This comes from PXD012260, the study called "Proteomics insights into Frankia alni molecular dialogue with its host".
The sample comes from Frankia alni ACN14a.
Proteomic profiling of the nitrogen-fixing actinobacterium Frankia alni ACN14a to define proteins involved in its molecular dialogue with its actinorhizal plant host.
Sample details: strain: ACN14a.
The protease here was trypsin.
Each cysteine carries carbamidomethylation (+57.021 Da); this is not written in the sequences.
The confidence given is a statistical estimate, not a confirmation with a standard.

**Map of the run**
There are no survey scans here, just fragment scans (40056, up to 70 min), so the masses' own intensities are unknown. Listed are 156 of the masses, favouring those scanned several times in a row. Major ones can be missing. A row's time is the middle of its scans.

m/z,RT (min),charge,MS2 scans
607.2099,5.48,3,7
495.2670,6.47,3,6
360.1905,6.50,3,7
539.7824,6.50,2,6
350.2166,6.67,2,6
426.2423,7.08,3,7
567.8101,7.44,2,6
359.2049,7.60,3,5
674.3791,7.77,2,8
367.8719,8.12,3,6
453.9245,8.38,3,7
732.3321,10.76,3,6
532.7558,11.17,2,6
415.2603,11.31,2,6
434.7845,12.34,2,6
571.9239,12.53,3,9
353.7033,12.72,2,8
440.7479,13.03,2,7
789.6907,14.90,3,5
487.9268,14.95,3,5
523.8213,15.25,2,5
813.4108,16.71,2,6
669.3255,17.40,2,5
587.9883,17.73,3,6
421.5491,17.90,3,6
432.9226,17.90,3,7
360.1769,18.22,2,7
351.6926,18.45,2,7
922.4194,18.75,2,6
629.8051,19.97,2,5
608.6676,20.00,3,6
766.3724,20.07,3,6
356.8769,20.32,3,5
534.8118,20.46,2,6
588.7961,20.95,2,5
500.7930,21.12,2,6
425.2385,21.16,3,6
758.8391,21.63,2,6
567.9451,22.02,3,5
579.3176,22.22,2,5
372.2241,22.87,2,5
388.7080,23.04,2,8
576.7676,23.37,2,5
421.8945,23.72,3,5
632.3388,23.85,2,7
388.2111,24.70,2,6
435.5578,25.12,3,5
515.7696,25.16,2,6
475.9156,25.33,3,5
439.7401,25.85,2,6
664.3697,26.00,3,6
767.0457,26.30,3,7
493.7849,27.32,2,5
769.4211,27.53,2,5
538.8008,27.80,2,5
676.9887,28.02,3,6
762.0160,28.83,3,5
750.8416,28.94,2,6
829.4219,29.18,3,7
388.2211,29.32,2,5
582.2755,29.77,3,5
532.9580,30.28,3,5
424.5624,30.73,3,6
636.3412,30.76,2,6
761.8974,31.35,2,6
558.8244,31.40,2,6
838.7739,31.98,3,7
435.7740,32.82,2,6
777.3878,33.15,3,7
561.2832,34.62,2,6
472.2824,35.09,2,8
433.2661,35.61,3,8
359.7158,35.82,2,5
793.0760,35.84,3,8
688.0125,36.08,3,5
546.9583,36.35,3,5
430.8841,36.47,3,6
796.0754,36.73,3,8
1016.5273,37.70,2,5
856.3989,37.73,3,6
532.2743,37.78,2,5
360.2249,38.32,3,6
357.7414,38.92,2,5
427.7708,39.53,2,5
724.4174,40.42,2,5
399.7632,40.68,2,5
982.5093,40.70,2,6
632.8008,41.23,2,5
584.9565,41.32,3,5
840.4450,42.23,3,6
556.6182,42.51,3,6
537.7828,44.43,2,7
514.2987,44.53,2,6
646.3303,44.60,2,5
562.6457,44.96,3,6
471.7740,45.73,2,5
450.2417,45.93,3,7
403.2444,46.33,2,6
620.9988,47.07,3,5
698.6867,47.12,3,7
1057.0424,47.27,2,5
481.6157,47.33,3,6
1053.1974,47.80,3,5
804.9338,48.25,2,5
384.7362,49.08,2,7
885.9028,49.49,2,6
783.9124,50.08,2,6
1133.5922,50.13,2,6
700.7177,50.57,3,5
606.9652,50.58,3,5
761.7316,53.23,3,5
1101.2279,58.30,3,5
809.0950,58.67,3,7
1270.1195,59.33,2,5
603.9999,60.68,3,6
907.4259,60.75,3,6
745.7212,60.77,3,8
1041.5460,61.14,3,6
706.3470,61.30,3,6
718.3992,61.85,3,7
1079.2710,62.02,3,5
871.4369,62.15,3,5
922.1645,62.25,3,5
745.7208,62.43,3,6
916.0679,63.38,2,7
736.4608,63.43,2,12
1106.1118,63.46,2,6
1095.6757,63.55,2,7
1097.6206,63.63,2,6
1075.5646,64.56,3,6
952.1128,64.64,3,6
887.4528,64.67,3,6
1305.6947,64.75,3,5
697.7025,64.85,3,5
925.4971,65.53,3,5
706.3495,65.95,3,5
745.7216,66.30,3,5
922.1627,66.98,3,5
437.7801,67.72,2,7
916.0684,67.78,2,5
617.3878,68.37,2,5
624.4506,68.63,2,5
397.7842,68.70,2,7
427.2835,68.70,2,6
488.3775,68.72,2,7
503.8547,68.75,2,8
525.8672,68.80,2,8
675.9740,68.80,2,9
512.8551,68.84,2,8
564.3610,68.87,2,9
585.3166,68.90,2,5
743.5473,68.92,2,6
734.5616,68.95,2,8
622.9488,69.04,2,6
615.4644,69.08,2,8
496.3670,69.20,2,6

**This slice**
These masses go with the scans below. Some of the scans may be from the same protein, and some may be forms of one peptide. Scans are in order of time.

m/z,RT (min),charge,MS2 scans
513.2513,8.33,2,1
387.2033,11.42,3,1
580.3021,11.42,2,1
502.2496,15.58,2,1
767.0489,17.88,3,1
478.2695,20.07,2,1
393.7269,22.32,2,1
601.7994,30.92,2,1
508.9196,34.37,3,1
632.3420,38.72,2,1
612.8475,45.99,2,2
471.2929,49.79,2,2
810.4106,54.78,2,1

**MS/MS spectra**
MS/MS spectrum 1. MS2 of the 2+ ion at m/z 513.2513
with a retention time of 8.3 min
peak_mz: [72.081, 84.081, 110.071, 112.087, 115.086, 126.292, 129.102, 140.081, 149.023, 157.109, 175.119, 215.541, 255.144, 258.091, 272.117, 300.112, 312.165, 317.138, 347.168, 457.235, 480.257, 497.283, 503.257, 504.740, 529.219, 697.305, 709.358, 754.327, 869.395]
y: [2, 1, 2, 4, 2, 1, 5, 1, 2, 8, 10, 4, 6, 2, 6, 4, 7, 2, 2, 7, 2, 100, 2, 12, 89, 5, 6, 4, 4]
Possible identities: {"RCPDPAGPR": "confident"}
From: Imidazole glycerol phosphate synthase subunit HisF (hisF, Q0RFX2)
Fragment annotation: 112.087 R-17 immonium | 157.109 y1-18 | 175.119 y1 | 255.144 y2-17 | 258.091 internal CP | 300.112 b2-17 | 312.165 y3-17 | 317.138 b2 | 480.257 y5-17 | 497.283 y5 | 504.740 precursor-17^2 | 529.219 b4 | 697.305 b6 | 709.358 y7 | 754.327 b7 | 869.395 y8

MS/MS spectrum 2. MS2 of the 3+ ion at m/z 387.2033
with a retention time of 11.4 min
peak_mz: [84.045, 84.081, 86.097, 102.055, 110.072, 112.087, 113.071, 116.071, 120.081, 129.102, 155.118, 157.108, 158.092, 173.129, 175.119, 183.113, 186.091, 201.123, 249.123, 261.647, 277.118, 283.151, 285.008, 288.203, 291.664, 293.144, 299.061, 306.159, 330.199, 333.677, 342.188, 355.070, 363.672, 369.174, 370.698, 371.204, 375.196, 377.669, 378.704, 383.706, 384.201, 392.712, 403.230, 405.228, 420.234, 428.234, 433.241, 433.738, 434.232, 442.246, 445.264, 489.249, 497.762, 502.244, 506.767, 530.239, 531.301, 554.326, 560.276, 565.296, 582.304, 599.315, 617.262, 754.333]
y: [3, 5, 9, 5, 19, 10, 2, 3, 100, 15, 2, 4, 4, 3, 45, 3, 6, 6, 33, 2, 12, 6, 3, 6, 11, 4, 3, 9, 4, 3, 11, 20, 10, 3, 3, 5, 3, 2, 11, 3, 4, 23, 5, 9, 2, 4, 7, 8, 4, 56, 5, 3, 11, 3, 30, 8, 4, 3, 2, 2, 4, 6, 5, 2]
Possible identities: {"FEVTTHGGRR": "confident"}
From: Imidazole glycerol phosphate synthase subunit HisF (hisF, Q0RFX2)
Fragment annotation: 84.045 E-18 immonium | 102.055 E immonium | 110.072 H immonium | 112.087 R-17 immonium | 120.081 F immonium | 157.108 y1-18 | 158.092 y1-17 | 173.129 internal VT-28 | 175.119 y1 | 183.113 internal VT-18 | 201.123 internal VT | 249.123 a2 | 277.118 b2 | 283.151 y5-17^2 | 291.664 y5^2 | 333.677 y6-17^2 | 342.188 y6^2 | 383.706 y7-18^2 | 384.201 y7-17^2 | 392.712 y7^2 | 428.234 y4-17 | 433.241 y8-18^2 | 433.738 y8-18^2 13C | 442.246 y8^2 | 445.264 y4 | 497.762 y9-18^2 | 506.767 y9^2 | 560.276 b5-18 | 565.296 y5-17

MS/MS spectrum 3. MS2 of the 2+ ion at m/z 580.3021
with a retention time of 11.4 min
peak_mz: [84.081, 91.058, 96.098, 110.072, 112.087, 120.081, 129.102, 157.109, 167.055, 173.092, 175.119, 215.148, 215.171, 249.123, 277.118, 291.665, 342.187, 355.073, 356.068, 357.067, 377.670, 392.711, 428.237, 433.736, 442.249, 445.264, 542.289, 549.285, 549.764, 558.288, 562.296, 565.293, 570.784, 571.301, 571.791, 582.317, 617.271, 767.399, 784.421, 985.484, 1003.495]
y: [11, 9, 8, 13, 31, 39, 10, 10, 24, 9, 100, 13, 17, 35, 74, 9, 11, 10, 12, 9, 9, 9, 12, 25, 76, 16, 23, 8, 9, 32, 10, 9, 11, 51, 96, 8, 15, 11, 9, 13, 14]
The same neutral mass as scan 2, in a different charge state and at about the same time. Recurring here: scan 2's b2, y1, y4, y5^2, y6^2, y7^2 and y8^2.
Possible identities: {"FEVTTHGGRR": "confident"}
From: Imidazole glycerol phosphate synthase subunit HisF (hisF, Q0RFX2)
Fragment annotation: 110.072 H immonium | 112.087 R-17 immonium | 120.081 F immonium | 157.109 y1-18 | 175.119 y1 | 249.123 a2 | 277.118 b2 | 291.665 y5^2 | 342.187 y6^2 | 392.711 y7^2 | 428.237 y4-17 | 433.736 y8-17^2 | 442.249 y8^2 | 445.264 y4 | 565.293 y5-17 | 571.301 precursor-18^2 | 571.791 precursor-17^2 | 582.317 y5 | 767.399 y7-17 | 784.421 y7 | 985.484 b9

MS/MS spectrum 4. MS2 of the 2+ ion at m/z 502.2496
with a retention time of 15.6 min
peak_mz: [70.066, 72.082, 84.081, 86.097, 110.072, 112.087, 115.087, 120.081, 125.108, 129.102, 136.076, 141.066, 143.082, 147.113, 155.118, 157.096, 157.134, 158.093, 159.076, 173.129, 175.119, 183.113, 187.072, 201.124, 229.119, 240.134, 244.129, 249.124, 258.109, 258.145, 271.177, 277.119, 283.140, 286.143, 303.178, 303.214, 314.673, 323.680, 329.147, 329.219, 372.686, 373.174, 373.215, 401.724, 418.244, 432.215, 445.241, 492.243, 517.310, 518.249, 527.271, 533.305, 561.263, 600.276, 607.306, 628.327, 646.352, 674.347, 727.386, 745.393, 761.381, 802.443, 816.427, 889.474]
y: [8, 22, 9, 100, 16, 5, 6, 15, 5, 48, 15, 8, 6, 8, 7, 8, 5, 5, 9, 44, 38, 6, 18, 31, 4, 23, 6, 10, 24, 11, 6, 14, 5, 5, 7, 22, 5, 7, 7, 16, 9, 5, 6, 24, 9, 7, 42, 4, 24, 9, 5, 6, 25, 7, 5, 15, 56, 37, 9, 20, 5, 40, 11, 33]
Possible identities: {"ADAALEEQR selected as M+1": "fairly confident"}
From: Esterase/lipase/thioesterase (FRAAL1962, Q0RPC1)
Fragment annotation: 86.097 L/I immonium | 112.087 R-17 immonium | 158.093 y1-17 | 159.076 a2 | 175.119 y1 | 187.072 b2 | 258.109 b3 | 303.178 y2 | 329.147 b4 | 561.263 y4 | 674.347 y5 | 816.427 y7
Further peaks fit a co-eluting peptide: LSGVEVDRK [z=2] - 147.113 y1 | 201.124 b2 | 258.145 b3 | 303.214 y2 | 418.244 y3 | 517.310 y4 | 646.352 y5 | 802.443 y7 | 889.474 y8

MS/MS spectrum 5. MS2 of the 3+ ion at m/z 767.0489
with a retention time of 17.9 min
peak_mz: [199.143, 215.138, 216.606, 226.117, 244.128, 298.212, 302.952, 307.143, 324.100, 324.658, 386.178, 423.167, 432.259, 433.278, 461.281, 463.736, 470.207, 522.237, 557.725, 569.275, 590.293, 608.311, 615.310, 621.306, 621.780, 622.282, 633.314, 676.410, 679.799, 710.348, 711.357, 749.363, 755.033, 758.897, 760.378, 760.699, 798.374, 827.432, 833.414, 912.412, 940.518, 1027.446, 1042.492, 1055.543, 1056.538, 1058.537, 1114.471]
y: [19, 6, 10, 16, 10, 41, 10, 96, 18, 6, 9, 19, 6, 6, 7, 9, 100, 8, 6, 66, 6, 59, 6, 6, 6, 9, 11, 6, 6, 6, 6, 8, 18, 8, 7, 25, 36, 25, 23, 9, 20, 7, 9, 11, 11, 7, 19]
Possible identities: {"KSNTTTPAGQASLDKPNSGSSLH selected as M+1": "tentative"}
From: Uncharacterized protein (FRAAL1466, Q0RQQ1), if the peptide is right
Fragment annotation: 226.117 internal PAG | 463.736 y9^2 | 569.275 y6-18 | 615.310 b6-18 | 621.306 y12^2 | 633.314 b6 | 749.363 y15^2 | 760.699 precursor-18^3 | 798.374 y8 | 833.414 y17^2

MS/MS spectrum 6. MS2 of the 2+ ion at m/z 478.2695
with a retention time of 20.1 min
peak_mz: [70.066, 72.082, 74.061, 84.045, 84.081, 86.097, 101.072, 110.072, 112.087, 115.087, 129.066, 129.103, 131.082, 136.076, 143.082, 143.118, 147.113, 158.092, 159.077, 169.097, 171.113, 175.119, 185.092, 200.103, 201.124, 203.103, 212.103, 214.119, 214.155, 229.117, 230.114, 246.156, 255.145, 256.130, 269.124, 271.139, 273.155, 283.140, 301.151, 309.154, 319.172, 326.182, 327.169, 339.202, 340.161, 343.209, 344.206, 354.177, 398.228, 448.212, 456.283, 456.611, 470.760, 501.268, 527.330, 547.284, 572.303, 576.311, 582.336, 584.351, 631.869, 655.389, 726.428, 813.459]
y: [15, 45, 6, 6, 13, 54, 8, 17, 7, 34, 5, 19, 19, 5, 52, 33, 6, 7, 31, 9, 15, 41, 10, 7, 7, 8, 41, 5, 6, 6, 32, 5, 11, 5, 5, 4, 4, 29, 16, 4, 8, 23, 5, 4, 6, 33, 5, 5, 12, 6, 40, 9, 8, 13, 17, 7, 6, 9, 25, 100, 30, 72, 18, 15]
Possible identities: {"AASAAGALPAR": "confident"}
From: Uncharacterized protein (FRAAL1466, Q0RQQ1)
Fragment annotation: 70.066 P immonium | 86.097 L/I immonium | 101.072 internal AG-28 | 112.087 R-17 immonium | 115.087 a2 | 129.066 internal AG | 131.082 internal AS-28 | 143.082 b2 | 158.092 y1-17 | 159.077 internal AS | 169.097 internal PA | 175.119 y1 | 200.103 internal AAG | 212.103 b3-18 | 230.114 b3 | 246.156 y2 | 271.139 internal AAGA | 273.155 a4 | 283.140 b4-18 | 301.151 b4 | 326.182 y3-17 | 339.202 internal GALP | 343.209 y3 | 354.177 b5-18 | 398.228 y9-18^2 | 527.330 y5 | 584.351 y6 | 655.389 y7 | 726.428 y8 | 813.459 y9

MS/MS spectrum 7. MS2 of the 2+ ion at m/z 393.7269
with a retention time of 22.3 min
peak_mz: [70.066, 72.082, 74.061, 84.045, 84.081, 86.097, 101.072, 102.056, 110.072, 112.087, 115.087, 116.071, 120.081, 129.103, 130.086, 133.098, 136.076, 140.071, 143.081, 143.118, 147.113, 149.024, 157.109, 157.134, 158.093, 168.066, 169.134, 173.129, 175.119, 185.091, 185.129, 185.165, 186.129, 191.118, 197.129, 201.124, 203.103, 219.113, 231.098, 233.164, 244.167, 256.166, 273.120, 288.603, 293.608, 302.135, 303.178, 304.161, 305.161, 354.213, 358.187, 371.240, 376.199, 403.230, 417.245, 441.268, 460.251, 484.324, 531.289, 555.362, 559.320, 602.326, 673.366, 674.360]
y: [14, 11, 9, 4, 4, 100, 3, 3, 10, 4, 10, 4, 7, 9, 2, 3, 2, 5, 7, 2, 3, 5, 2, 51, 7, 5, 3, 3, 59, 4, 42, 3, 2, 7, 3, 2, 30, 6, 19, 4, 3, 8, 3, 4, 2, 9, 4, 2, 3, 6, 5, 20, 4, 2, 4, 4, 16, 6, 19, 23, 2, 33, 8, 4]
Possible identities: {"LAAAGLDR": "fairly confident"}
From: Uncharacterized protein (FRAAL1466, Q0RQQ1)
Fragment annotation: 86.097 L/I immonium | 112.087 R-17 immonium | 115.087 internal AA-28 | 143.081 internal AA | 157.109 y1-18 | 157.134 a2 | 158.093 y1-17 | 175.119 y1 | 185.129 b2 | 256.166 b3 | 273.120 y2-17 | 403.230 y3 | 460.251 y4 | 531.289 y5 | 602.326 y6 | 673.366 y7

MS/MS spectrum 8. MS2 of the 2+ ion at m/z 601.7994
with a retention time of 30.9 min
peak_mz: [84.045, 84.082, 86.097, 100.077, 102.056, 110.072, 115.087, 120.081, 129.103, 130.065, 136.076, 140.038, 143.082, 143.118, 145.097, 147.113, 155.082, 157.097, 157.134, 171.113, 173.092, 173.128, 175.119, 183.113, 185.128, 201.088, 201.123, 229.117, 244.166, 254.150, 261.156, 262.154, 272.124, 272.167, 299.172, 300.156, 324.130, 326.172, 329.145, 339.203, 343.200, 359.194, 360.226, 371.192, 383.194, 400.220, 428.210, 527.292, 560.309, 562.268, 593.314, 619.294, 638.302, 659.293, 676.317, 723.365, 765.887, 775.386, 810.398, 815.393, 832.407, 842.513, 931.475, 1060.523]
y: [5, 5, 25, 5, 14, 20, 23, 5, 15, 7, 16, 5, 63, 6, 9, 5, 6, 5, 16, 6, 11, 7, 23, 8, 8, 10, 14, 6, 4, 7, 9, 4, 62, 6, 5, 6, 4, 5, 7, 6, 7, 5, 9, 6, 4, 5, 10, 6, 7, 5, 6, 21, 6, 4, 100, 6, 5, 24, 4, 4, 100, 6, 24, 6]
Possible identities: {"AAEVGVGGGGWSR": "confident"}
From: Alcohol dehydrogenase, zinc-dependent (FRAAL3758, Q0RJB1)
Fragment annotation: 84.045 E-18 immonium | 102.056 E immonium | 115.087 a2 | 129.103 internal VG-28 | 143.082 b2 | 157.097 internal VG | 173.092 internal AE-28 | 175.119 y1 | 201.088 internal AE | 201.123 internal EV-28 | 229.117 internal EV | 262.154 y2 | 272.124 b3 | 300.156 internal AEV | 343.200 a4 | 371.192 b4 | 400.220 a5 | 428.210 b5 | 562.268 y5 | 619.294 y6 | 659.293 y7-17 | 676.317 y7 | 775.386 y8 | 832.407 y9 | 931.475 y10 | 1060.523 y11

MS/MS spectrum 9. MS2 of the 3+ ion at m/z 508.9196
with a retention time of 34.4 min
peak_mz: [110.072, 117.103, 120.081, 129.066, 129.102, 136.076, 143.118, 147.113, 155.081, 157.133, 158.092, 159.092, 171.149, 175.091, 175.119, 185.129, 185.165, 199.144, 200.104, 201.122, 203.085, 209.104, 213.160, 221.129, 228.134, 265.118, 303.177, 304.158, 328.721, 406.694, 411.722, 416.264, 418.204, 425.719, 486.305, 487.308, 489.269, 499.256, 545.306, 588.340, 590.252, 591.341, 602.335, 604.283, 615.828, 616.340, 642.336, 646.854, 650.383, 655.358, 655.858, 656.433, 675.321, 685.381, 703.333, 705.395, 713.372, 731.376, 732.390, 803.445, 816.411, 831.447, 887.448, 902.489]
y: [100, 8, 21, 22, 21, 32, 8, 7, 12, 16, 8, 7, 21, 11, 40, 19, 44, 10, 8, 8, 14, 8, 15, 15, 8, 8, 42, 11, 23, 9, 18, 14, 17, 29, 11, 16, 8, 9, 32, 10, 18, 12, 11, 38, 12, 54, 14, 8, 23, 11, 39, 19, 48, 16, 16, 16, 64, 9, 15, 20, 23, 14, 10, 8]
Possible identities: {"WRDALAHAWDAGR": "confident"}
From: Alcohol dehydrogenase, zinc-dependent (FRAAL3758, Q0RJB1)
Fragment annotation: 110.072 H immonium | 158.092 y1-17 | 159.092 W immonium | 175.119 y1 | 303.177 y3 | 406.694 y7^2 | 418.204 y4 | 425.719 b7^2 | 604.283 y5 | 642.336 b5 | 675.321 y6 | 685.381 a6 | 713.372 b6

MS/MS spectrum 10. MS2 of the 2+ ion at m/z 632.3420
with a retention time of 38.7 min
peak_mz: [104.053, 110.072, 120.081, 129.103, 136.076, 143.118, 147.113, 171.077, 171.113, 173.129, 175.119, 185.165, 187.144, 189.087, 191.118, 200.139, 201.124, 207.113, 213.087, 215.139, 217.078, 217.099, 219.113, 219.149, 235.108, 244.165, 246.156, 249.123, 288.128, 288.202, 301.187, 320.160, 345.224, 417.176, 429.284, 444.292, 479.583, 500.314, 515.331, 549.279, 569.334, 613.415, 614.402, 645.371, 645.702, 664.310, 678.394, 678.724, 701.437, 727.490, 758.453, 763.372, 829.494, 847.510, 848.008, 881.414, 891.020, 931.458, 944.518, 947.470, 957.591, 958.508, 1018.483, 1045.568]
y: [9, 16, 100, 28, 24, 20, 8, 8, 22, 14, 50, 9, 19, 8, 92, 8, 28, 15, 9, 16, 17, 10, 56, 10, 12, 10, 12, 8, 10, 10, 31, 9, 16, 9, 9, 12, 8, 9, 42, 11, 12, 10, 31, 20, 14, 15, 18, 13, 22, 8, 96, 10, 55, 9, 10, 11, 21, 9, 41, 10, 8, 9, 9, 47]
Possible identities: {"AFTDAGSVAVVAR": "fairly confident"}
From: Alcohol dehydrogenase, zinc-dependent (FRAAL3758, Q0RJB1)
Fragment annotation: 120.081 F immonium | 143.118 internal VA-28 | 171.113 internal VA | 175.119 y1 | 191.118 a2 | 219.113 b2 | 246.156 y2 | 249.123 internal FT | 320.160 b3 | 345.224 y3 | 417.176 b4-18 | 444.292 y4 | 515.331 y5 | 614.402 y6 | 701.437 y7 | 758.453 y8 | 829.494 y9 | 944.518 y10 | 1045.568 y11

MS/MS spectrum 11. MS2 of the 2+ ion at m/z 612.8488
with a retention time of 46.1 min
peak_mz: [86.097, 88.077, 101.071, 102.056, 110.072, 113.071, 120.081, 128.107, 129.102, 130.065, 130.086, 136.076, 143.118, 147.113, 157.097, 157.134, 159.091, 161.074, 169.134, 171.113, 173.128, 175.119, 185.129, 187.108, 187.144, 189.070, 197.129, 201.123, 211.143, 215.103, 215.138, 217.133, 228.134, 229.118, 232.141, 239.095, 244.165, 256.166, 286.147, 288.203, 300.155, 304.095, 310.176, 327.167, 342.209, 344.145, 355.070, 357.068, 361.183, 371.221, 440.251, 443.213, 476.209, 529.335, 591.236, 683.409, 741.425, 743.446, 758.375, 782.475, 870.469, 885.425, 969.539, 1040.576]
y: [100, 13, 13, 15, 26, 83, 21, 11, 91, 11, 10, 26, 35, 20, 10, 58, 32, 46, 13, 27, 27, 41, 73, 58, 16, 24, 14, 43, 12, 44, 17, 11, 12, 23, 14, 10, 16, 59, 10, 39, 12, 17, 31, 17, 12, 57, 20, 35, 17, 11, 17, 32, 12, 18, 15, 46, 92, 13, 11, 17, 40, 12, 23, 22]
Possible identities: {"ALAVEPIQDLR": "confident"}
From: Uncharacterized protein (FRAAL1466, Q0RQQ1)
Fragment annotation: 86.097 L/I immonium | 101.071 Q immonium | 102.056 E immonium | 157.134 a2 | 175.119 y1 | 185.129 b2 | 256.166 b3 | 288.203 y2 | 300.155 internal AVE | 741.425 y6 | 870.469 y7 | 969.539 y8 | 1040.576 y9
Further peaks fit a co-eluting peptide: DVEVVPSAALPK [z=2] - 147.113 y1 | 215.103 b2 | 244.165 y2 | 344.145 b3 | 443.213 b4 | 683.409 y7 | 782.475 y8

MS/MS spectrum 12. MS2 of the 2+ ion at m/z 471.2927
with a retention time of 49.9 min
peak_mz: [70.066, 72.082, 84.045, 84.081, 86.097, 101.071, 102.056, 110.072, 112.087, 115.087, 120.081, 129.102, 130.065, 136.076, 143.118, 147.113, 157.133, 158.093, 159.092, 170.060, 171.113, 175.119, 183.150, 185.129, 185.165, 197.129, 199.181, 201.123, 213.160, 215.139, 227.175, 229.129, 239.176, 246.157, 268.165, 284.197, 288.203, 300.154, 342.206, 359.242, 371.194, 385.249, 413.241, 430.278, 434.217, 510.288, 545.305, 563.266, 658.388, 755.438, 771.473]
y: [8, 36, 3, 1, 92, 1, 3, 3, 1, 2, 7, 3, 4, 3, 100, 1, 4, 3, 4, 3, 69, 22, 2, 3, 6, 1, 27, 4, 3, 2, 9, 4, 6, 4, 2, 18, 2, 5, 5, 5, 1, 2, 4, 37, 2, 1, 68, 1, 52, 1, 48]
Possible identities: {"AVLLDALAR": "confident"}
From: Alcohol dehydrogenase, zinc-dependent (FRAAL3758, Q0RJB1)
Fragment annotation: 72.082 V immonium | 86.097 L/I immonium | 112.087 R-17 immonium | 143.118 a2 | 157.133 internal AL-28 | 158.093 y1-17 | 171.113 b2 | 175.119 y1 | 185.129 internal AL | 185.165 internal VL-28 | 199.181 internal LL-28 | 213.160 internal VL | 227.175 internal LL | 229.129 y2-17 | 246.157 y2 | 284.197 b3 | 300.154 internal LDA | 359.242 y3 | 371.194 internal DALA | 413.241 internal LLDA | 430.278 y4 | 545.305 y5 | 658.388 y6 | 771.473 y7

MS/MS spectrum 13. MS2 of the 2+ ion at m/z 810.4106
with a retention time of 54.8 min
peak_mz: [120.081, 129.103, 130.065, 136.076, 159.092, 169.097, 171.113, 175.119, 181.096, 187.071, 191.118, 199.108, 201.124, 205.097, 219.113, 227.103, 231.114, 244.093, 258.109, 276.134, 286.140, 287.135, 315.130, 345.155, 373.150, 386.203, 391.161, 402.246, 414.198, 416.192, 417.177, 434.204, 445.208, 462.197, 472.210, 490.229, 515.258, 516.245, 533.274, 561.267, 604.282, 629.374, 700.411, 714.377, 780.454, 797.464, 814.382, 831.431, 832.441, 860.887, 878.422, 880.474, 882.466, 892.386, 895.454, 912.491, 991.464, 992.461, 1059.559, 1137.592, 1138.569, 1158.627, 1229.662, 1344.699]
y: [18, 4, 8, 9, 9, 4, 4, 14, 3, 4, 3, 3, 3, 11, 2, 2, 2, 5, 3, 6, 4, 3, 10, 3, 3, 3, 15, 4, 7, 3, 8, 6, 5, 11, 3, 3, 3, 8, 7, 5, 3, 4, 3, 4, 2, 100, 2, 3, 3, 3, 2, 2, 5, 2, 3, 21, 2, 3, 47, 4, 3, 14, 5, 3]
Possible identities: {"FGADAVFDPAGAVAGVR": "confident"}
From: Alcohol dehydrogenase, zinc-dependent (FRAAL3758, Q0RJB1)
Fragment annotation: 120.081 F immonium | 169.097 internal PA | 171.113 internal AV | 175.119 y1 | 187.071 internal AD | 205.097 b2 | 244.093 internal GAD | 258.109 internal ADA | 276.134 b3 | 286.140 internal DAV | 315.130 internal GADA | 373.150 b4-18 | 391.161 b4 | 402.246 y4 | 434.204 a5 | 462.197 b5 | 533.274 a6 | 561.267 b6 | 629.374 y7 | 700.411 y8 | 797.464 y9 | 912.491 y10 | 1059.559 y11 | 1158.627 y12 | 1229.662 y13 | 1344.699 y14

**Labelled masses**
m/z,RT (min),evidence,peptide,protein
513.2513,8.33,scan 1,RCPDPAGPR,hisF
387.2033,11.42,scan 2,FEVTTHGGRR,hisF
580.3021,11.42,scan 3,FEVTTHGGRR,hisF
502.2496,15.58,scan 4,ADAALEEQR selected as M+1,Esterase/lipase/thioesterase (Q0RPC1)
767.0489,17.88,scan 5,KSNTTTPAGQASLDKPNSGSSLH selected as M+1 (uncertain),"Uncharacterized protein (Q0RQQ1), if the peptide is right"
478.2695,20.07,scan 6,AASAAGALPAR,Uncharacterized protein (Q0RQQ1)
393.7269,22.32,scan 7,LAAAGLDR,Uncharacterized protein (Q0RQQ1)
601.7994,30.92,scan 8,AAEVGVGGGGWSR,"Alcohol dehydrogenase, zinc-dependent (Q0RJB1)"
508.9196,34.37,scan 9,WRDALAHAWDAGR,"Alcohol dehydrogenase, zinc-dependent (Q0RJB1)"
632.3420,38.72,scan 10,AFTDAGSVAVVAR,"Alcohol dehydrogenase, zinc-dependent (Q0RJB1)"
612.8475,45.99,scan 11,ALAVEPIQDLR,Uncharacterized protein (Q0RQQ1)
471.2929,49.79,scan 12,AVLLDALAR,"Alcohol dehydrogenase, zinc-dependent (Q0RJB1)"
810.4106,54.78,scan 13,FGADAVFDPAGAVAGVR,"Alcohol dehydrogenase, zinc-dependent (Q0RJB1)"

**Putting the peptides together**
- Scans 1, 2 and 3: 2 peptides of Imidazole glycerol phosphate synthase subunit HisF (hisF, Q0RFX2). These scans cover residues 128-146 of its 248 residues.
- Scans 6, 7 and 11: 3 peptides of Uncharacterized protein (FRAAL1466, Q0RQQ1). These scans cover residues 96-106, 134-144 and 404-411 of its 444 residues. Scan 5 may belong here too.
- Scans 8, 9, 10, 12 and 13: 5 peptides of Alcohol dehydrogenase, zinc-dependent (FRAAL3758, Q0RJB1). These scans cover residues 141-153, 174-182, 216-228, 239-255 and 365-377 of its 391 residues.